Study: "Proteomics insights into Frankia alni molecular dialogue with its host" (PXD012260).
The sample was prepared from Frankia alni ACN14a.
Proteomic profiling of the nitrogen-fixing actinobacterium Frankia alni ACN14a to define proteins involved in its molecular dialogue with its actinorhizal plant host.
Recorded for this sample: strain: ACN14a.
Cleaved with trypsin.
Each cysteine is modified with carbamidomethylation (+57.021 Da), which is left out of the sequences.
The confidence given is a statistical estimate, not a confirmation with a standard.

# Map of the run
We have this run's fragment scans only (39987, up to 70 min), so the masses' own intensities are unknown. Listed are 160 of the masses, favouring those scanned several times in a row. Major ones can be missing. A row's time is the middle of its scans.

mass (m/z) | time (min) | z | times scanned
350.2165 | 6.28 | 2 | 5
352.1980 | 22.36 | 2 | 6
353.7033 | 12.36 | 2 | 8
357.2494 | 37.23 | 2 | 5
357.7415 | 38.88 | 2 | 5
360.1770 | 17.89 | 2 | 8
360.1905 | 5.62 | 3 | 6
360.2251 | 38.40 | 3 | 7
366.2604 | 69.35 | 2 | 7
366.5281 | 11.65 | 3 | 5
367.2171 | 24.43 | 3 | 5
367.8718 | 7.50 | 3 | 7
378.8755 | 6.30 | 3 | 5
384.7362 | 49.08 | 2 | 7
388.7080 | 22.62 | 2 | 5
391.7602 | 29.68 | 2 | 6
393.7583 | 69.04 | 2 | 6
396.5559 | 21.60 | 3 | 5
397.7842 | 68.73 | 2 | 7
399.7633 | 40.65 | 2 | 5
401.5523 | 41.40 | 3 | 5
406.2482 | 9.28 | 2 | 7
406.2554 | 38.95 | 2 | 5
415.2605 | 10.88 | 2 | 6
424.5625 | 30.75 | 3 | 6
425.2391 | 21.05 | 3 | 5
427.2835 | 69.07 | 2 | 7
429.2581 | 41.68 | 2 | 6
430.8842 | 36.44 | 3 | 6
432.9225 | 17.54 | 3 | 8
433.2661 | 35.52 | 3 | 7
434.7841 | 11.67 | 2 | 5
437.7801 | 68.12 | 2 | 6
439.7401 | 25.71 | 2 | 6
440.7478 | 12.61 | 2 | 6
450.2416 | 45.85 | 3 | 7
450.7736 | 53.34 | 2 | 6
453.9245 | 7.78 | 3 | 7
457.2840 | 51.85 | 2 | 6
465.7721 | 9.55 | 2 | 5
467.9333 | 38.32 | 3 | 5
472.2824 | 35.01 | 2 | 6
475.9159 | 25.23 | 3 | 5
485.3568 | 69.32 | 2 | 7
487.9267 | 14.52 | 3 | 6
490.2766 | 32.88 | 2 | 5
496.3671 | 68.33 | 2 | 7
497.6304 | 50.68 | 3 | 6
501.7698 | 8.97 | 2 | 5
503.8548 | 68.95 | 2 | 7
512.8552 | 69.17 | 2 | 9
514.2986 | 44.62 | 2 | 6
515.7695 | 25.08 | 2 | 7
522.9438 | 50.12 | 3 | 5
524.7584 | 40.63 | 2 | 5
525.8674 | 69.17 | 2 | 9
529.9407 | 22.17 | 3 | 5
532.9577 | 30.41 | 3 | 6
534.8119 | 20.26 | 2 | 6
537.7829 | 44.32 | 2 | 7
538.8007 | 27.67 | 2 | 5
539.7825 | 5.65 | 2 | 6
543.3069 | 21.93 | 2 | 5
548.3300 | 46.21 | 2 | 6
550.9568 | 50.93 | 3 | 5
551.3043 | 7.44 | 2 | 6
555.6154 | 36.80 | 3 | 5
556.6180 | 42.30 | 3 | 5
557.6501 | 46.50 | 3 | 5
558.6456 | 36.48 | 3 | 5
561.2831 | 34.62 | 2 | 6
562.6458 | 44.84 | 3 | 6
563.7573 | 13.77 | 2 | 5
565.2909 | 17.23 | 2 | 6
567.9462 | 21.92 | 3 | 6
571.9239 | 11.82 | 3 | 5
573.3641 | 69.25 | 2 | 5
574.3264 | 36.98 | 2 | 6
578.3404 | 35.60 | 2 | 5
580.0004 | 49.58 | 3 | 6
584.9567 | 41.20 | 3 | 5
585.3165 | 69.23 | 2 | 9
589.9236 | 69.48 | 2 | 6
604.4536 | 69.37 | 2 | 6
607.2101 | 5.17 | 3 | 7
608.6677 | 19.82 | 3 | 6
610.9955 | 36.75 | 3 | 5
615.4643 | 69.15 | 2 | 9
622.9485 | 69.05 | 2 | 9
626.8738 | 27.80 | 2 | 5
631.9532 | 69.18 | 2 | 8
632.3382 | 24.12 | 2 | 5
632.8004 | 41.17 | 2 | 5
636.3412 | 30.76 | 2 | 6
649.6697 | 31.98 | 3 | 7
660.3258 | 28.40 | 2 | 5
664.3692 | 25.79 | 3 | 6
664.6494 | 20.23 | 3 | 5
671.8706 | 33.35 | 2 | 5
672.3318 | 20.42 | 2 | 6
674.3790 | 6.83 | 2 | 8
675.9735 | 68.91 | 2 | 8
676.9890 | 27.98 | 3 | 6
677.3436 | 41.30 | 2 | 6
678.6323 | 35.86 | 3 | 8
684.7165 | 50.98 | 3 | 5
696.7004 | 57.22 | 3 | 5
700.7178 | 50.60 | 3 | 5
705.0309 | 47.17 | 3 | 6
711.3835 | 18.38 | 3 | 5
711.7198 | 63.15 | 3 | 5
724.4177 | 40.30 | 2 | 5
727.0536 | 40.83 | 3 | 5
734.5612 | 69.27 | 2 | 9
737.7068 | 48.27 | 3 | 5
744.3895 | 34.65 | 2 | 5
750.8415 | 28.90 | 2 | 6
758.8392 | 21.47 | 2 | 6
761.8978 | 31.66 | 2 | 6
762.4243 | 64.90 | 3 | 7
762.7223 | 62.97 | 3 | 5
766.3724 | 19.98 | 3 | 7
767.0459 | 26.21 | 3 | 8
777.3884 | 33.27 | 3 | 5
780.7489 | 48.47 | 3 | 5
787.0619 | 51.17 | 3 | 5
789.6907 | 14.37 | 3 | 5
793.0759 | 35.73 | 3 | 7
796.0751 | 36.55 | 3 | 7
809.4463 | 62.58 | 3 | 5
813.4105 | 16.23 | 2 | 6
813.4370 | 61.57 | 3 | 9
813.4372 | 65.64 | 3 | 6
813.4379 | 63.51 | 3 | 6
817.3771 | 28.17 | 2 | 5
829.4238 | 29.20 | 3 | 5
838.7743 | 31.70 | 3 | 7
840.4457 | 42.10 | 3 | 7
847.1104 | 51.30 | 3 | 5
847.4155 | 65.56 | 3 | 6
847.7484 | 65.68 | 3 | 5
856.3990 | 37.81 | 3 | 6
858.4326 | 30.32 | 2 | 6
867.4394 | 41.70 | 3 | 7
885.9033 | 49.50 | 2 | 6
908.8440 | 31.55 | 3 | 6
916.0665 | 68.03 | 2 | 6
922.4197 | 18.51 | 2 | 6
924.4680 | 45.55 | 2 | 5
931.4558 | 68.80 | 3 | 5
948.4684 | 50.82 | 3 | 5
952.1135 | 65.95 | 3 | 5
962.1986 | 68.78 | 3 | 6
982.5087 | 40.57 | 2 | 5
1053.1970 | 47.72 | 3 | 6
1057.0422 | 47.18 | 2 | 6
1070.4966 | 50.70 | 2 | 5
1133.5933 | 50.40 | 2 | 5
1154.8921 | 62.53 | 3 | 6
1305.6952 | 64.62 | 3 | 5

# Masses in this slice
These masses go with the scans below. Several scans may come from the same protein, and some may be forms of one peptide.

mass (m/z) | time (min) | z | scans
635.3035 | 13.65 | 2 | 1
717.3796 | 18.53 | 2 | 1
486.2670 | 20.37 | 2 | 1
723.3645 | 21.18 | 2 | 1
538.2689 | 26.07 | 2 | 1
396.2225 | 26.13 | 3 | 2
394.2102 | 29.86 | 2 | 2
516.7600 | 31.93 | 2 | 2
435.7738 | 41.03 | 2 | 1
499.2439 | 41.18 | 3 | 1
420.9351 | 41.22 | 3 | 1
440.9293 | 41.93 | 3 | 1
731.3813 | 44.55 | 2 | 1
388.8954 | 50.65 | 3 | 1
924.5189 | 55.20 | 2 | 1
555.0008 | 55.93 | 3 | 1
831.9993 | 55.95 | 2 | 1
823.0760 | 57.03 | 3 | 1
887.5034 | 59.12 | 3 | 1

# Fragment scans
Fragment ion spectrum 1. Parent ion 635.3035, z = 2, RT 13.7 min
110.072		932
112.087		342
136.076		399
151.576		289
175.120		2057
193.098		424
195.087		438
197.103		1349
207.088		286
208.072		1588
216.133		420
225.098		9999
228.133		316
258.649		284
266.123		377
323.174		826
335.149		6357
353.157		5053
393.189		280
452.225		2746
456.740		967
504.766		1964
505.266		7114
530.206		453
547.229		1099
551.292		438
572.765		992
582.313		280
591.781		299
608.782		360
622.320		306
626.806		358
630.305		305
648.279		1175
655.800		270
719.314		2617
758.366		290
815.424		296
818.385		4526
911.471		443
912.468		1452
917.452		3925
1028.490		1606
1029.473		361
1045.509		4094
Ions assigned:
* 225.098 = b2
* 335.149 = y2
* 353.157 = b3
* 818.385 = y7
* 1045.509 = y9
* 917.452 = y8
* 452.225 = b4
* 719.314 = y6
* 175.120 = y1
* 1028.490 = y9-NH3
* 197.103 = a2
* 648.279 = y5
* 547.229 = y4
* 110.072 = immonium H
* 530.206 = y4-NH3
* 551.292 = b5
* 266.123 = internal HQ
* 112.087 = immonium R-NH3
* 228.133 = internal QV
* 207.088 = b2-H2O
Shortlist:
1. SHQVVATPDCR, probability 0.99

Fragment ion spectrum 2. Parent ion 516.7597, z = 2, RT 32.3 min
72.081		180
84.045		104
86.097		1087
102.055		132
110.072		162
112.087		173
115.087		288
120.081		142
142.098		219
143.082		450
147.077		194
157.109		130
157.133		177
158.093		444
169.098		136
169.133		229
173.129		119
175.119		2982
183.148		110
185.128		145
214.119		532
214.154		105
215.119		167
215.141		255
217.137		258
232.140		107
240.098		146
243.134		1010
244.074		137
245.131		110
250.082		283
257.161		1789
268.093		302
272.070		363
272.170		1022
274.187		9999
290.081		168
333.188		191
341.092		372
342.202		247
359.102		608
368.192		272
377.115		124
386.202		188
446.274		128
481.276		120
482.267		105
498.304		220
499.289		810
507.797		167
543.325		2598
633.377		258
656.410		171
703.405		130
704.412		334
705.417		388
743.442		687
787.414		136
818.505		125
Ions assigned:
* 175.119 = y1
* 543.325 = y5
* 86.097 = immonium L/I
* 272.170 = y5++
* 743.442 = y7
* 359.102 = b3-H2O
* 158.093 = y1-NH3
* 272.070 = b2-H2O
* 333.188 = y3
* 112.087 = immonium R-NH3
* 656.410 = y6
* 290.081 = b2
* 102.055 = a1
* 157.109 = y1-H2O
* 446.274 = y4
* 377.115 = b3
* 232.140 = y2
* 84.045 = immonium E-H2O
Shortlist:
1. ECSLPLTGR, probability 0.99

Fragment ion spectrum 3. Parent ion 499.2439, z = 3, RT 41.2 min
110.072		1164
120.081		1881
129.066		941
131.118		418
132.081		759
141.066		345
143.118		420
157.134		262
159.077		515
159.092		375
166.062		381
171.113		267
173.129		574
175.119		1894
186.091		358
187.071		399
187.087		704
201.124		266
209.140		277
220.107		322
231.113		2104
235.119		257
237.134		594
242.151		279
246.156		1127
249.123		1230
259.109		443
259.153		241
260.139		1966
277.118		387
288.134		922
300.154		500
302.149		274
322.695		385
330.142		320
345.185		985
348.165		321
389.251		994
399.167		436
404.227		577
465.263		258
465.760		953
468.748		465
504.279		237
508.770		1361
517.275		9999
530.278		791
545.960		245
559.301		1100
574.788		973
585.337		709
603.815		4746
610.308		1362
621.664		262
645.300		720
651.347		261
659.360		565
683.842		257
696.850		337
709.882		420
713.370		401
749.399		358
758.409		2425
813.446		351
Ions assigned:
* 517.275 = y8++
* 175.119 = y1
* 120.081 = immonium F
* 610.308 = y10++
* 249.123 = a2
* 389.251 = y3
* 574.788 = y9++
* 645.300 = internal PERFD
* 404.227 = y6++
* 159.077 = internal AD-CO
* 468.748 = y7++
* 259.109 = b2-H2O
* 187.071 = internal AD
* 277.118 = b2
* 330.142 = b3-H2O
* 651.347 = y5
* 683.842 = y11++
* 504.279 = y4
Shortlist:
1. EFADPERFDITR, probability 0.99

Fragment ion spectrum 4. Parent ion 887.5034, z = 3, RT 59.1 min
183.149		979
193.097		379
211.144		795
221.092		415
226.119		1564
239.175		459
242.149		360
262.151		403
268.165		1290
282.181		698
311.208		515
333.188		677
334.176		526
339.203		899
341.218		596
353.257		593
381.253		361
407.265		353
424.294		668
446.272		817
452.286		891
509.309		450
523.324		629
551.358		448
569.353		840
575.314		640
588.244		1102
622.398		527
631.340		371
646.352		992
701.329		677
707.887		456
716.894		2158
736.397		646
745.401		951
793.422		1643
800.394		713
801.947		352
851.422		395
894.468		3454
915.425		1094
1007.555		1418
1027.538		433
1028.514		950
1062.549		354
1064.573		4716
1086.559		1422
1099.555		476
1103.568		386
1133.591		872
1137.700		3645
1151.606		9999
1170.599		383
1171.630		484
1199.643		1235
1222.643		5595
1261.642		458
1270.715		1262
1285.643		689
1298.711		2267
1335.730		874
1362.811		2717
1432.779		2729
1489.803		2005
Ions assigned:
* 1137.700 = y11
* 1362.811 = y13
* 1298.711 = b12
* 1086.559 = b10
* 1270.715 = a12
* 1199.643 = b11
* 569.353 = y11++
* 407.265 = y7++
Shortlist:
1. SAELFREPGVIVPQPGAVELLAVLR, probability 0.60
Probable second peptide in the scan: VALGPLASGLTFAELASR [z=2] - y2 262.151, y3 333.188, b4 341.218, y4 446.272, b6 551.358, y5 575.314, y6 646.352, y7 793.422, y8 894.468, y9 1007.555, y10 1064.573, y11 1151.606, y12 1222.643, y13 1335.730, y14 1432.779, y15 1489.803

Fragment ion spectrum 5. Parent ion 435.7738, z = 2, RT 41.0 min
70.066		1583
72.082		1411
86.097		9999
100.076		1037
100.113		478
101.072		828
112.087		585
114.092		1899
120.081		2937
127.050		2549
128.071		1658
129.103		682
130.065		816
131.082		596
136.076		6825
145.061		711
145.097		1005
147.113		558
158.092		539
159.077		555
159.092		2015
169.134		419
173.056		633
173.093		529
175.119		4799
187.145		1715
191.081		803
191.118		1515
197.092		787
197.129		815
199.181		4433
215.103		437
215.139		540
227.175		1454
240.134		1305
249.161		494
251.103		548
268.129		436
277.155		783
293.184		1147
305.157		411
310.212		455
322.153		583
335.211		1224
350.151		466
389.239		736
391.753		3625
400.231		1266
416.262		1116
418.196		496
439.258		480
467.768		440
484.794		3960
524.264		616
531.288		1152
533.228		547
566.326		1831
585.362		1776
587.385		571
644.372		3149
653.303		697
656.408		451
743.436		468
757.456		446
Ions assigned:
* 86.097 = immonium L/I
* 175.119 = y1
* 199.181 = a2
* 644.372 = y5
* 227.175 = b2
* 72.082 = immonium V
* 531.288 = y4
* 101.072 = immonium Q
* 112.087 = immonium R-NH3
* 158.092 = y1-NH3
* 757.456 = y6
Shortlist:
1. LLIEQVR, probability 0.40
2. ILIDQIR, probability 0.20

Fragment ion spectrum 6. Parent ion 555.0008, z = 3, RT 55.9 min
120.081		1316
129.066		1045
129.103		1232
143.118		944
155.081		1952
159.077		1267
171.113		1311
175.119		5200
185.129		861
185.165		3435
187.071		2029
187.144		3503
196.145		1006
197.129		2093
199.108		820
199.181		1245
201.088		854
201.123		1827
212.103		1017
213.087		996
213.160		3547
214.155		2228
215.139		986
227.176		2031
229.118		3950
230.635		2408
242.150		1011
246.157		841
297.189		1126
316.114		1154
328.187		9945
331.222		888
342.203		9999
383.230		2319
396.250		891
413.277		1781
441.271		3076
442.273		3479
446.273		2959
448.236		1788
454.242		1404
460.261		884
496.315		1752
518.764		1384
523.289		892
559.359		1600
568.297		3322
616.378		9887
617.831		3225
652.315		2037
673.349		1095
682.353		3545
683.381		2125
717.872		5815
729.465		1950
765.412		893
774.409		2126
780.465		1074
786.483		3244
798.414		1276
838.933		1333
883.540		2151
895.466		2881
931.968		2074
Ions assigned:
* 616.378 = y6
* 175.119 = y1
* 442.273 = y9++
* 786.483 = y8
* 446.273 = y4
* 383.230 = b4
* 883.540 = y9
* 729.465 = y7
* 496.315 = b5
* 559.359 = y5
* 171.113 = a2
* 780.465 = b9
* 212.103 = internal GPG
* 246.157 = y2
* 199.108 = b2
Shortlist:
1. PTIAIVGAGPGLGLSIAR, probability 0.99

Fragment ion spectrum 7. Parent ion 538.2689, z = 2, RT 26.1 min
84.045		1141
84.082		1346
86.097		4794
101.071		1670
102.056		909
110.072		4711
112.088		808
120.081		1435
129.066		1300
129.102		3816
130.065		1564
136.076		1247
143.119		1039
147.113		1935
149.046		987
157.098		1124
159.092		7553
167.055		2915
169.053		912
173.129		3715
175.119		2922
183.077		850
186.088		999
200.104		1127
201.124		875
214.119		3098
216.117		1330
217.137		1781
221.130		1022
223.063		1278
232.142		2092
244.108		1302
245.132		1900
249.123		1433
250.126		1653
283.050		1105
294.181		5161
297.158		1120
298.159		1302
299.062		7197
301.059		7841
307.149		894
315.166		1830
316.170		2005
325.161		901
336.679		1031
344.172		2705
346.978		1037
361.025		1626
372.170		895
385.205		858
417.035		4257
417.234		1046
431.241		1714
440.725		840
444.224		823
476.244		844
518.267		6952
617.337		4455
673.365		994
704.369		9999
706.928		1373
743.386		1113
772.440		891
Ions assigned:
* 704.369 = y7
* 159.092 = immonium W
* 518.267 = y5
* 617.337 = y6
* 175.119 = y1
* 344.172 = y7-NH3++
* 232.142 = y2
* 431.241 = y4
* 101.071 = a2
* 129.066 = b2
* 84.045 = immonium Q-NH3
* 186.088 = b3
* 372.170 = b4
* 112.088 = immonium R-NH3
Shortlist:
1. AGGWSVSAQGR, probability 0.99

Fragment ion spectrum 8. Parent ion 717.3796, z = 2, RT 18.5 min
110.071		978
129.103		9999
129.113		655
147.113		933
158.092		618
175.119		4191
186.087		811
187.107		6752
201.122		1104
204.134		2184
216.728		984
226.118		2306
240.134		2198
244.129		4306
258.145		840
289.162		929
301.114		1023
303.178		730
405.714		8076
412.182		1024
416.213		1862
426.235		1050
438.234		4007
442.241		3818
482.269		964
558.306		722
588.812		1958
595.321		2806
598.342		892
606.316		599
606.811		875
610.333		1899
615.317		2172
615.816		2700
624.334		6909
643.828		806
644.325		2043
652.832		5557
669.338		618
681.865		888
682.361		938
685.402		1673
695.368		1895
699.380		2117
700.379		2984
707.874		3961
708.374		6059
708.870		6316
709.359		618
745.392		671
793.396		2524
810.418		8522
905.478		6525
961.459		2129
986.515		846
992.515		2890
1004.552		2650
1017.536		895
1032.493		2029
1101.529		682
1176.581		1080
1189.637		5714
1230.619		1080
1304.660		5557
Ions assigned:
* 810.418 = b7
* 405.714 = b7++
* 624.334 = y7
* 187.107 = y2
* 708.870 = precursor-NH3++
* 708.374 = precursor-H2O++
* 438.234 = internal PTPAA
* 442.241 = b4
* 992.515 = y10
* 615.816 = b12-NH3++
* 793.396 = b7-NH3
* 240.134 = y3-H2O
* 615.317 = b12-H2O++
* 588.812 = b11++
* 1230.619 = b12-NH3
* 426.235 = y5
* 598.342 = b5
* 258.145 = y3
* 129.113 = immonium R
Shortlist:
1. VRADRPDPTPAAPA, probability 0.90
Probable second peptide in the scan: KDGQVGYLRPDGK [z=2] - y1 147.113, y2 204.134, b2 244.129, y4 416.213, y6 685.402, y8 905.478, y9 1004.552, y11 1189.637, y12 1304.660

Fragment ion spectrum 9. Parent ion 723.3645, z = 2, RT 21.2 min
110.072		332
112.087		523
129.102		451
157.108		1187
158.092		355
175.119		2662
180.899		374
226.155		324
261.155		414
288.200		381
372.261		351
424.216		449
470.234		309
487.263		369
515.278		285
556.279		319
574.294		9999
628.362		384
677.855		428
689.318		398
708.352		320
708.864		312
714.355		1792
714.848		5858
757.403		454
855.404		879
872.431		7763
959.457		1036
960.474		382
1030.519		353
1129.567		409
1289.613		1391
Ions assigned:
* 574.294 = y6
* 872.431 = b7
* 714.848 = precursor-NH3++
* 175.119 = y1
* 714.355 = precursor-H2O++
* 1289.613 = y12
* 157.108 = y1-H2O
* 959.457 = b8
* 855.404 = b7-NH3
* 112.087 = immonium R-NH3
* 757.403 = b6
* 689.318 = y7
* 628.362 = b5
* 487.263 = y5
* 158.092 = y1-NH3
* 1030.519 = y10
* 556.279 = y6-H2O
* 470.234 = y5-NH3
* 515.278 = b4
Shortlist:
1. RCVVLEDSPSGAR, probability 0.99

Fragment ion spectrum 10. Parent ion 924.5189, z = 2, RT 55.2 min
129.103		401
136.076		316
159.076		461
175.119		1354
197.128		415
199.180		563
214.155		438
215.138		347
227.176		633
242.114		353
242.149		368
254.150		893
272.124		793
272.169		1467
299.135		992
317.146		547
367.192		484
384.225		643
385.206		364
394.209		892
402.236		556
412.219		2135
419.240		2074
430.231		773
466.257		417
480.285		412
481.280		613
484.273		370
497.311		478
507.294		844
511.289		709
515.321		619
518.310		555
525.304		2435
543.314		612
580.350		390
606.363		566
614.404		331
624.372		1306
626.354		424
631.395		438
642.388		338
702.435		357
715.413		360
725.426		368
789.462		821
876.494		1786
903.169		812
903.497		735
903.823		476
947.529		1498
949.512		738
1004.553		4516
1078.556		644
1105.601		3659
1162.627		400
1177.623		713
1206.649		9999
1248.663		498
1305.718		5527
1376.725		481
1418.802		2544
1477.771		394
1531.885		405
Ions assigned:
* 1206.649 = y12
* 1305.718 = y13
* 1004.553 = y10
* 1105.601 = y11
* 1418.802 = y14
* 525.304 = b6-H2O
* 412.219 = b5-H2O
* 419.240 = y3
* 876.494 = y8
* 947.529 = y9
* 272.169 = y2
* 175.119 = y1
* 624.372 = b7-H2O
* 299.135 = b4-H2O
* 789.462 = y7
* 430.231 = b5
* 227.176 = internal LL
* 515.321 = a6
* 543.314 = b6
* 199.180 = internal LL-CO
* 402.236 = a5
* 518.310 = y4
* 317.146 = b4
* 159.076 = b2
* 631.395 = y5
* 197.128 = internal TL-H2O
* 1531.885 = y15
* 725.426 = b8-H2O
* 702.435 = y6
* 215.138 = internal TL
* 642.388 = b7
Shortlist:
1. GTGTLLVTTGASSALVFPR, probability 0.99
Probable second peptide in the scan: GVDVTGAAVEYAGEGLLAR [z=2] - b3 272.124, y7 715.413, y9 949.512, y10 1078.556, y11 1177.623, y12 1248.663, y14 1376.725, y15 1477.771

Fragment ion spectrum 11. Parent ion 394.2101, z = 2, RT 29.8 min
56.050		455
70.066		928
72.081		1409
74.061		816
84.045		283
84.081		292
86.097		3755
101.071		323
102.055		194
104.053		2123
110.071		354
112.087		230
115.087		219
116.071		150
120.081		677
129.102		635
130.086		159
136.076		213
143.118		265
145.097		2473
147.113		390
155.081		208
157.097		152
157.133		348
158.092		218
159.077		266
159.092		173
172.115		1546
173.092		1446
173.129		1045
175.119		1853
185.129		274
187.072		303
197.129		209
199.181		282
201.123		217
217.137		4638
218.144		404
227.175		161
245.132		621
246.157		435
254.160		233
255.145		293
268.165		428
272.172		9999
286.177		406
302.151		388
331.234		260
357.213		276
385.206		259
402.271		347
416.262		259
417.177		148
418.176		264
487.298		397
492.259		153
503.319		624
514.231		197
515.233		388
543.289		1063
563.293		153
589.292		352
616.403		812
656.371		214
Ions assigned:
* 272.172 = y2
* 217.137 = a2
* 86.097 = immonium L/I
* 104.053 = immonium M
* 175.119 = y1
* 72.081 = immonium V
* 543.289 = y5
* 70.066 = immonium P
* 129.102 = internal GV-CO
* 245.132 = b2
* 302.151 = b3
* 255.145 = y2-NH3
* 385.206 = precursor-H2O++
* 254.160 = y2-H2O
* 112.087 = immonium R-NH3
* 158.092 = y1-NH3
* 656.371 = y6
* 157.097 = internal GV
Shortlist:
1. MLGVDPR, probability 0.98
Probable second peptide in the scan: TALTALAK [z=2] - y1 147.113, b2 173.092, b3 286.177, y3 331.234, y4 402.271, y5 503.319, y6 616.403

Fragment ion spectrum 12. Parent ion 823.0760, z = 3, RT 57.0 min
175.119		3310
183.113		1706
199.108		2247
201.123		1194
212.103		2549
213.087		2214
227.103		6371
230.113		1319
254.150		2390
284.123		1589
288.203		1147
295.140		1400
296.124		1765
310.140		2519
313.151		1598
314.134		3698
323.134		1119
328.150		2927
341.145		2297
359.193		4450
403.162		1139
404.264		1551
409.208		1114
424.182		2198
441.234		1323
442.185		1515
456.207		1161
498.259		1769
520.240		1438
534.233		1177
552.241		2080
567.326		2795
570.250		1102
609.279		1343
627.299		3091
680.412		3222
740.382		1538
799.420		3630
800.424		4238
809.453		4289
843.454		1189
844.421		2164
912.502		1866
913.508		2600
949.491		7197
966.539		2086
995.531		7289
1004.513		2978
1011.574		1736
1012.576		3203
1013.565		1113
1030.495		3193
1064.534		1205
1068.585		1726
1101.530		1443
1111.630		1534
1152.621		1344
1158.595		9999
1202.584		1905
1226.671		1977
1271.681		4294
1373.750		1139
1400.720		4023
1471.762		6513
Ions assigned:
* 1158.595 = y8
* 995.531 = y7
* 949.491 = y15++
* 1471.762 = y11
* 227.103 = internal PE
* 1271.681 = y9
* 809.453 = y6
* 1400.720 = y10
* 314.134 = internal PDT
* 175.119 = y1
* 680.412 = y5
* 627.299 = internal PDTIAE
* 1004.513 = y16-H2O++
* 328.150 = internal PET
* 567.326 = y4
* 212.103 = b3
* 310.140 = internal PET-H2O
* 341.145 = b4
* 199.108 = internal PE-CO
* 213.087 = internal PD
* 424.182 = b5-H2O
* 552.241 = b6-H2O
* 498.259 = internal PDTIA
* 296.124 = internal PDT-H2O
* 313.151 = a4
* 284.123 = internal GPE
* 404.264 = y3
* 230.113 = internal TQ
* 843.454 = y13++
* 456.207 = internal PETQ
* 323.134 = b4-H2O
* 570.250 = b6
Shortlist:
1. GGPETQPDTIAEIYWELYTKR, probability 0.99

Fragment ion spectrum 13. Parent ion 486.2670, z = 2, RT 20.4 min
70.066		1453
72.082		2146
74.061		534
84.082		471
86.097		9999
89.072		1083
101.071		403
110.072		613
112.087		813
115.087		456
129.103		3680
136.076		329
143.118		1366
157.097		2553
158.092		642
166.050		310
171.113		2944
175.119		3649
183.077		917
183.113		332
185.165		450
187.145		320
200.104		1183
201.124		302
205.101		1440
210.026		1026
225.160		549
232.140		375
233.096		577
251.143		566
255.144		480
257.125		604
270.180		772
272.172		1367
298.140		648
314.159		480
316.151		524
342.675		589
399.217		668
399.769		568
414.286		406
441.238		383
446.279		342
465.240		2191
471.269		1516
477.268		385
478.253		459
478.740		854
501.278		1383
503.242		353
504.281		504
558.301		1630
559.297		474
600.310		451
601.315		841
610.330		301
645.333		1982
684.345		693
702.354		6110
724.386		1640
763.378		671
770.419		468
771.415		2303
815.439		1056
Ions assigned:
* 86.097 = immonium L/I
* 702.354 = y8
* 129.103 = a2
* 175.119 = y1
* 171.113 = internal IG
* 157.097 = b2
* 72.082 = immonium V
* 645.333 = y7
* 558.301 = y6
* 70.066 = immonium P
* 501.278 = y5
* 143.118 = internal IG-CO
* 815.439 = y9
* 112.087 = immonium R-NH3
* 270.180 = b3
* 684.345 = y8-H2O
* 399.217 = y9-H2O++
* 158.092 = y1-NH3
* 342.675 = y8-H2O++
* 251.143 = y5++
* 74.061 = immonium T
* 232.140 = y2
Shortlist:
1. GVIGSGPTAGR, probability 0.99

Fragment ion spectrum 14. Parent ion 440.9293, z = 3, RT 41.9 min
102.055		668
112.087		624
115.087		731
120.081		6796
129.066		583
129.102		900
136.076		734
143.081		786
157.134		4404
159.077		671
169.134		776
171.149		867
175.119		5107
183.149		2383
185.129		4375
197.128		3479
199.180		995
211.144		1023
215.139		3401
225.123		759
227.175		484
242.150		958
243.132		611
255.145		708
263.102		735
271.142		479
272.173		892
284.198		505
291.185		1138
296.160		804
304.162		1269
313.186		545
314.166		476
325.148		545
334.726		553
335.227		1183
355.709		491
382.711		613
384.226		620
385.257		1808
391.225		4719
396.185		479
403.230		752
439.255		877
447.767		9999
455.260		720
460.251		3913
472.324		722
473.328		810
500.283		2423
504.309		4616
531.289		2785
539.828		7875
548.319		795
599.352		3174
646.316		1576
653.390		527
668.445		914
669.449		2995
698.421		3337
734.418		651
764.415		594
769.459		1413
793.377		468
Ions assigned:
* 447.767 = y7++
* 539.828 = y9++
* 175.119 = y1
* 391.225 = y6++
* 504.309 = y8++
* 215.139 = a2
* 291.185 = y4++
* 439.255 = y7-NH3++
* 296.160 = b3-H2O
* 225.123 = b2-H2O
* 102.055 = a1
* 112.087 = immonium R-NH3
* 382.711 = y6-NH3++
* 243.132 = b2
* 764.415 = y6-NH3
* 355.709 = y5++
Shortlist:
1. ELALLAELHRR, probability 0.99
Probable second peptide in the scan: LAVVDLPR [z=2] - b2 185.129, y2 272.173, b3 284.198, y3 385.257, y4 500.283, y5 599.352, y6 698.421, y7 769.459

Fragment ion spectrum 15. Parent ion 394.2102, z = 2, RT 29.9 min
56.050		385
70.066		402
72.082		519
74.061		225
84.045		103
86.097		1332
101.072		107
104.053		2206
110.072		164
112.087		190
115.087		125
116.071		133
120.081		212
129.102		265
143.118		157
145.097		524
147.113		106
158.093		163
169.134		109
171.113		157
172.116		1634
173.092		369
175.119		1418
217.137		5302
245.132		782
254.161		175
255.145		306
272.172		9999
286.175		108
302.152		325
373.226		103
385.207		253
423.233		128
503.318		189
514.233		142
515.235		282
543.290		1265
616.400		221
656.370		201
The same precursor as scan 11 and at about the same time. Shared peaks include scan 11's b2, b3, y1, y2, y5 and y6.
Ions assigned:
* 272.172 = y2
* 217.137 = a2
* 104.053 = immonium M
* 175.119 = y1
* 86.097 = immonium L/I
* 543.290 = y5
* 245.132 = b2
* 72.082 = immonium V
* 70.066 = immonium P
* 302.152 = b3
* 255.145 = y2-NH3
* 385.207 = precursor-H2O++
* 656.370 = y6
* 112.087 = immonium R-NH3
* 254.161 = y2-H2O
* 158.093 = y1-NH3
* 171.113 = internal LG
* 143.118 = internal LG-CO
Shortlist:
1. MLGVDPR, probability 0.99

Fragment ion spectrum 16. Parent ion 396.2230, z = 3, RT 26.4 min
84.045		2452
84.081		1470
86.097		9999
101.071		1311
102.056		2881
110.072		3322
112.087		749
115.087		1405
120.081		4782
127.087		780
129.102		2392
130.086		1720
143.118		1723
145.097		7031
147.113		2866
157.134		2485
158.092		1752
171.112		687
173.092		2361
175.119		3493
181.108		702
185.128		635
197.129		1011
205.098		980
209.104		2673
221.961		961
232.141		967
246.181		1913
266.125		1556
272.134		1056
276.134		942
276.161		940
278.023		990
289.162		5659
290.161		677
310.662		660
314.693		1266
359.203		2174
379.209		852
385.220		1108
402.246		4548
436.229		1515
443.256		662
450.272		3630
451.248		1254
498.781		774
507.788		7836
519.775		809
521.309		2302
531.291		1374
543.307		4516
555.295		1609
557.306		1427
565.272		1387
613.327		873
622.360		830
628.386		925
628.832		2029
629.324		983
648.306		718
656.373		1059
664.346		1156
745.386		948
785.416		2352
Ions assigned:
* 86.097 = immonium L/I
* 507.788 = y9++
* 145.097 = a2
* 289.162 = y3
* 402.246 = y4
* 543.307 = y10++
* 175.119 = y1
* 102.056 = immonium E
* 157.134 = internal AL-CO
* 84.045 = immonium E-H2O
* 173.092 = b2
* 785.416 = b7
* 158.092 = y1-NH3
* 143.118 = internal IG-CO
* 557.306 = b5
* 531.291 = y5
* 451.248 = y8++
* 385.220 = y4-NH3
* 656.373 = b6
* 272.134 = y3-NH3
* 232.141 = y2
* 745.386 = y7
* 613.327 = y6-NH3
* 498.781 = y9-H2O++
* 112.087 = immonium R-NH3
* 171.112 = internal IG
* 185.128 = internal AL
Shortlist:
1. TALRDVEIGGR, probability 0.99
Probable second peptide in the scan: AHGLGETAGFVK [z=3] - y1 147.113, b2 209.104, y2 246.181, b3 266.125, b4 379.209, b5 436.229, y4 450.272, y5 521.309, b6 565.272, y6 622.360

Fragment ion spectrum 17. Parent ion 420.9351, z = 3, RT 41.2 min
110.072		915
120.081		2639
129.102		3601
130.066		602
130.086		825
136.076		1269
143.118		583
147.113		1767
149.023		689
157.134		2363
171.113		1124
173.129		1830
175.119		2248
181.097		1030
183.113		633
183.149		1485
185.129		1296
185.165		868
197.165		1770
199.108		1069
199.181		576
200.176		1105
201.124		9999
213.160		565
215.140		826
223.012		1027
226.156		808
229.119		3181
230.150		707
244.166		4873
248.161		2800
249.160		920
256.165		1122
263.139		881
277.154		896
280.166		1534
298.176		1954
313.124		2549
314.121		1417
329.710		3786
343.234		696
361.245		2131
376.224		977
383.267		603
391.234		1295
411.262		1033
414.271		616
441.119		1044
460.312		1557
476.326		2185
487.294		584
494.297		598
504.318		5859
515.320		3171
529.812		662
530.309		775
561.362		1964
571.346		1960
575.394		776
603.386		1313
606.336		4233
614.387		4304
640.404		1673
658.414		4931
Ions assigned:
* 504.318 = b4
* 658.414 = y6
* 329.710 = y6++
* 129.102 = y1-H2O
* 248.161 = y2
* 476.326 = a4
* 361.245 = y3
* 561.362 = y5
* 298.176 = internal VPT
* 147.113 = y1
* 640.404 = y6-H2O
* 460.312 = y4
* 280.166 = internal VPT-H2O
* 603.386 = b5
* 391.234 = b3
* 136.076 = immonium Y
* 200.176 = a2
* 411.262 = internal LVPT
* 376.224 = internal VYL
* 130.086 = y1-NH3
* 575.394 = a5
* 230.150 = y2-H2O
* 343.234 = y3-H2O
* 487.294 = b4-NH3
Shortlist:
1. KVYLVPTVLTK, probability 0.99

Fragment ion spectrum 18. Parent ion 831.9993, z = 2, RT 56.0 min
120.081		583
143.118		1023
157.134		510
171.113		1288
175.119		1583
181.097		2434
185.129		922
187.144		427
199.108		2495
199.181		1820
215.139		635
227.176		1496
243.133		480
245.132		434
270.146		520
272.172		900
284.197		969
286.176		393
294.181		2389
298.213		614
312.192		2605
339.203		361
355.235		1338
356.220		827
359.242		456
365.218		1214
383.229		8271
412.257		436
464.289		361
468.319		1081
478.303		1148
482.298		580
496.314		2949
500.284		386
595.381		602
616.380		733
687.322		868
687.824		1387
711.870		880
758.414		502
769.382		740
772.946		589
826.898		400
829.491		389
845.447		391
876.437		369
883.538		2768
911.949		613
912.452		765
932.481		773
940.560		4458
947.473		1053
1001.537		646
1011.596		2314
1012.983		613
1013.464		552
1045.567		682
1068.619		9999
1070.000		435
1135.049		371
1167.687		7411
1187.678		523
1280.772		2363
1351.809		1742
The same neutral mass as scan 6, at another charge and at about the same time. Shared peaks include that scan's b2, b4, b5, y1, y6 and y9.
Ions assigned:
* 1068.619 = y12
* 383.229 = b4
* 1167.687 = y13
* 940.560 = y10
* 496.314 = b5
* 883.538 = y9
* 312.192 = b3
* 199.108 = b2
* 181.097 = b2-H2O
* 294.181 = b3-H2O
* 1280.772 = y14
* 1011.596 = y11
* 1351.809 = y15
* 175.119 = y1
* 355.235 = a4
* 171.113 = a2
* 365.218 = b4-H2O
* 478.303 = b5-H2O
* 468.319 = a5
* 284.197 = a3
* 185.129 = internal IA
* 616.380 = y6
* 215.139 = internal TI
* 298.213 = internal IAI
* 595.381 = b6
* 157.134 = internal IA-CO
* 359.242 = y3
* 187.144 = internal TI-CO
* 286.176 = internal TIA
Shortlist:
1. PTIAIVGAGPGLGLSIAR, probability 0.99

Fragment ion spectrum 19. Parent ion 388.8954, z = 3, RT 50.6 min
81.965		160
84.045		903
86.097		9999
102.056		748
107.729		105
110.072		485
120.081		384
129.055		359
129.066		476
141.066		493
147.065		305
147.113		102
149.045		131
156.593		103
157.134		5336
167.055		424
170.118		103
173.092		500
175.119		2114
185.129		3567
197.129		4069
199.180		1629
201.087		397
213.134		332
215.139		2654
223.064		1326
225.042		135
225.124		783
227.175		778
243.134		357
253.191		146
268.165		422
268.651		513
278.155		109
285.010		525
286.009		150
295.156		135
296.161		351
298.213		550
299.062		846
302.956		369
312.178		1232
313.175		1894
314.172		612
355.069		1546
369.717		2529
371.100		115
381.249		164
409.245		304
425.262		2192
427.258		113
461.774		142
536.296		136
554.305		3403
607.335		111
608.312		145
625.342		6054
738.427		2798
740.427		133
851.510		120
Relative to scan 14, this peptide measures about 156.10 Da lighter. Recurring here: scan 14's b2 and y1. Shifted by that mass, divided by the ion's charge: that scan's y4++ to 213.134 (y3++ here), y6++ to 313.175 (y5++ here), y7++ to 369.717 (y6++ here), y9++ to 461.774 (y8++ here).
Ions assigned:
* 86.097 = immonium L/I
* 625.342 = y5
* 157.134 = internal LA-CO
* 185.129 = internal LA
* 554.305 = y4
* 738.427 = y6
* 215.139 = a2
* 369.717 = y6++
* 425.262 = y3
* 175.119 = y1
* 313.175 = y5++
* 199.180 = internal LL-CO
* 312.178 = y2
* 84.045 = immonium E-H2O
* 225.124 = b2-H2O
* 227.175 = internal LL
* 102.056 = a1
* 314.172 = b3
* 298.213 = internal LAL
* 268.651 = y4-H2O++
* 173.092 = internal AE-CO
* 110.072 = immonium H
* 201.087 = internal AE
* 243.134 = b2
* 296.161 = b3-H2O
* 213.134 = y3++
* 409.245 = b4-H2O
* 608.312 = y5-NH3
* 461.774 = y8++
* 536.296 = y4-H2O
* 851.510 = y7
* 427.258 = b4
* 607.335 = y5-H2O
* 156.593 = y2++
Shortlist:
1. ELALLAELHR, probability 0.99

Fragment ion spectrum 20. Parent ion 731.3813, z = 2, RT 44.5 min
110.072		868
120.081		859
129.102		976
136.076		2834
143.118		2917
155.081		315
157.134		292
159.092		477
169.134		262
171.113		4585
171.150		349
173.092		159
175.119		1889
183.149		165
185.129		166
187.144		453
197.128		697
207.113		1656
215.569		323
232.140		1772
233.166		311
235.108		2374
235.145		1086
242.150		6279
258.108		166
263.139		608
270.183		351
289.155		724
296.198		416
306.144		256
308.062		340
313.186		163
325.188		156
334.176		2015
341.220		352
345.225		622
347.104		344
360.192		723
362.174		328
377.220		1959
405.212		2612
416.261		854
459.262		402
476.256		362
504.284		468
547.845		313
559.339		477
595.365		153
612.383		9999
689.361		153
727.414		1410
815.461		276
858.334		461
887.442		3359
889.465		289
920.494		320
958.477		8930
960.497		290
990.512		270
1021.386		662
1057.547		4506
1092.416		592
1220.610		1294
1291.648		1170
Ions assigned:
* 612.383 = y6
* 958.477 = y9
* 242.150 = b3
* 171.113 = b2
* 1057.547 = y10
* 887.442 = y8
* 143.118 = a2
* 136.076 = immonium Y
* 405.212 = b4
* 235.108 = internal AY
* 334.176 = internal VAY
* 377.220 = a4
* 175.119 = y1
* 232.140 = y2
* 207.113 = internal AY-CO
* 727.414 = y7
* 1220.610 = y11
* 1291.648 = y12
* 235.145 = internal YV-CO
* 416.261 = y4
* 197.128 = internal PV
* 345.225 = y3
* 263.139 = internal YV
* 504.284 = b5
* 341.220 = internal VALG
* 347.104 = internal ACD
* 157.134 = internal AL-CO
* 169.134 = internal PV-CO
* 185.129 = internal AL
Shortlist:
1. AVAYVACDPVALGR, probability 0.99

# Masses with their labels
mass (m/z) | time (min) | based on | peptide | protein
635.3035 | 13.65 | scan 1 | SHQVVATPDCR | RNA methyltransferase (Q0RNZ9)
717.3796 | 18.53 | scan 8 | VRADRPDPTPAAPA | Sucrose-6-phosphate hydrolase (Q0RDF7)
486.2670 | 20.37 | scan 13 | GVIGSGPTAGR | RNA methyltransferase (Q0RNZ9)
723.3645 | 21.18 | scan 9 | RCVVLEDSPSGAR | Hydrolase (Q0RLU9)
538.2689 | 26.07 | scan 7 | AGGWSVSAQGR | Sucrose-6-phosphate hydrolase (Q0RDF7)
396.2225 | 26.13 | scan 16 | TALRDVEIGGR | Cytochrome P450 (Q0RLA0)
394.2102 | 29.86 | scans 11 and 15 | MLGVDPR | Hydrolase (Q0RLU9)
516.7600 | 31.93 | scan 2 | ECSLPLTGR | atoA
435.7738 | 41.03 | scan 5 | LLIEQVR (only a guess) | treY, if the peptide is right
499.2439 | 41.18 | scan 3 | EFADPERFDITR | Cytochrome P450 (Q0RLA0)
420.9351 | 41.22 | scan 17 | KVYLVPTVLTK | Sucrose-6-phosphate hydrolase (Q0RDF7)
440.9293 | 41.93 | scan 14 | ELALLAELHRR | Sucrose-6-phosphate hydrolase (Q0RDF7)
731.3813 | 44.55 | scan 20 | AVAYVACDPVALGR | RNA methyltransferase (Q0RNZ9)
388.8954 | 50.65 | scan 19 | ELALLAELHR | Sucrose-6-phosphate hydrolase (Q0RDF7)
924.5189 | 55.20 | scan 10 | GTGTLLVTTGASSALVFPR | Short chain dehydrogenase (Q0RMY1)
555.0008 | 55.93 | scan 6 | PTIAIVGAGPGLGLSIAR | Short chain dehydrogenase (Q0RMY1)
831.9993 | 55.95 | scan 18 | PTIAIVGAGPGLGLSIAR | Short chain dehydrogenase (Q0RMY1)
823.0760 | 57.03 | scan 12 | GGPETQPDTIAEIYWELYTKR | Short chain dehydrogenase (Q0RMY1)
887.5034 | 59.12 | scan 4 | SAELFREPGVIVPQPGAVELLAVLR (uncertain) | Hydrolase (Q0RLU9), if the peptide is right

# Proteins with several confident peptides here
- Scans 1, 13 and 20: 3 peptides of RNA methyltransferase (FRAAL2087, Q0RNZ9). These scans cover residues 279-289, 441-451 and 479-492 of its 581 residues.
- Scans 3 and 16: 2 peptides of Cytochrome P450 (FRAAL3061, Q0RLA0). These scans cover residues 288-298 and 319-330 of its 394 residues.
- Scans 6, 10, 12 and 18: 3 peptides of Short chain dehydrogenase (FRAAL2466, Q0RMY1). These scans cover residues 2-19, 135-153 and 194-214 of its 224 residues.
- Scans 7, 8, 14, 17 and 19: 5 peptides of Sucrose-6-phosphate hydrolase (FRAAL5887, Q0RDF7). These scans cover residues 53-63, 171-192 and 267-280 of its 280 residues.
- Scans 9, 11 and 15: 2 peptides of Hydrolase (FRAAL2861, Q0RLU9). These scans cover residues 219-238 of its 343 residues. Scan 4 may belong here too.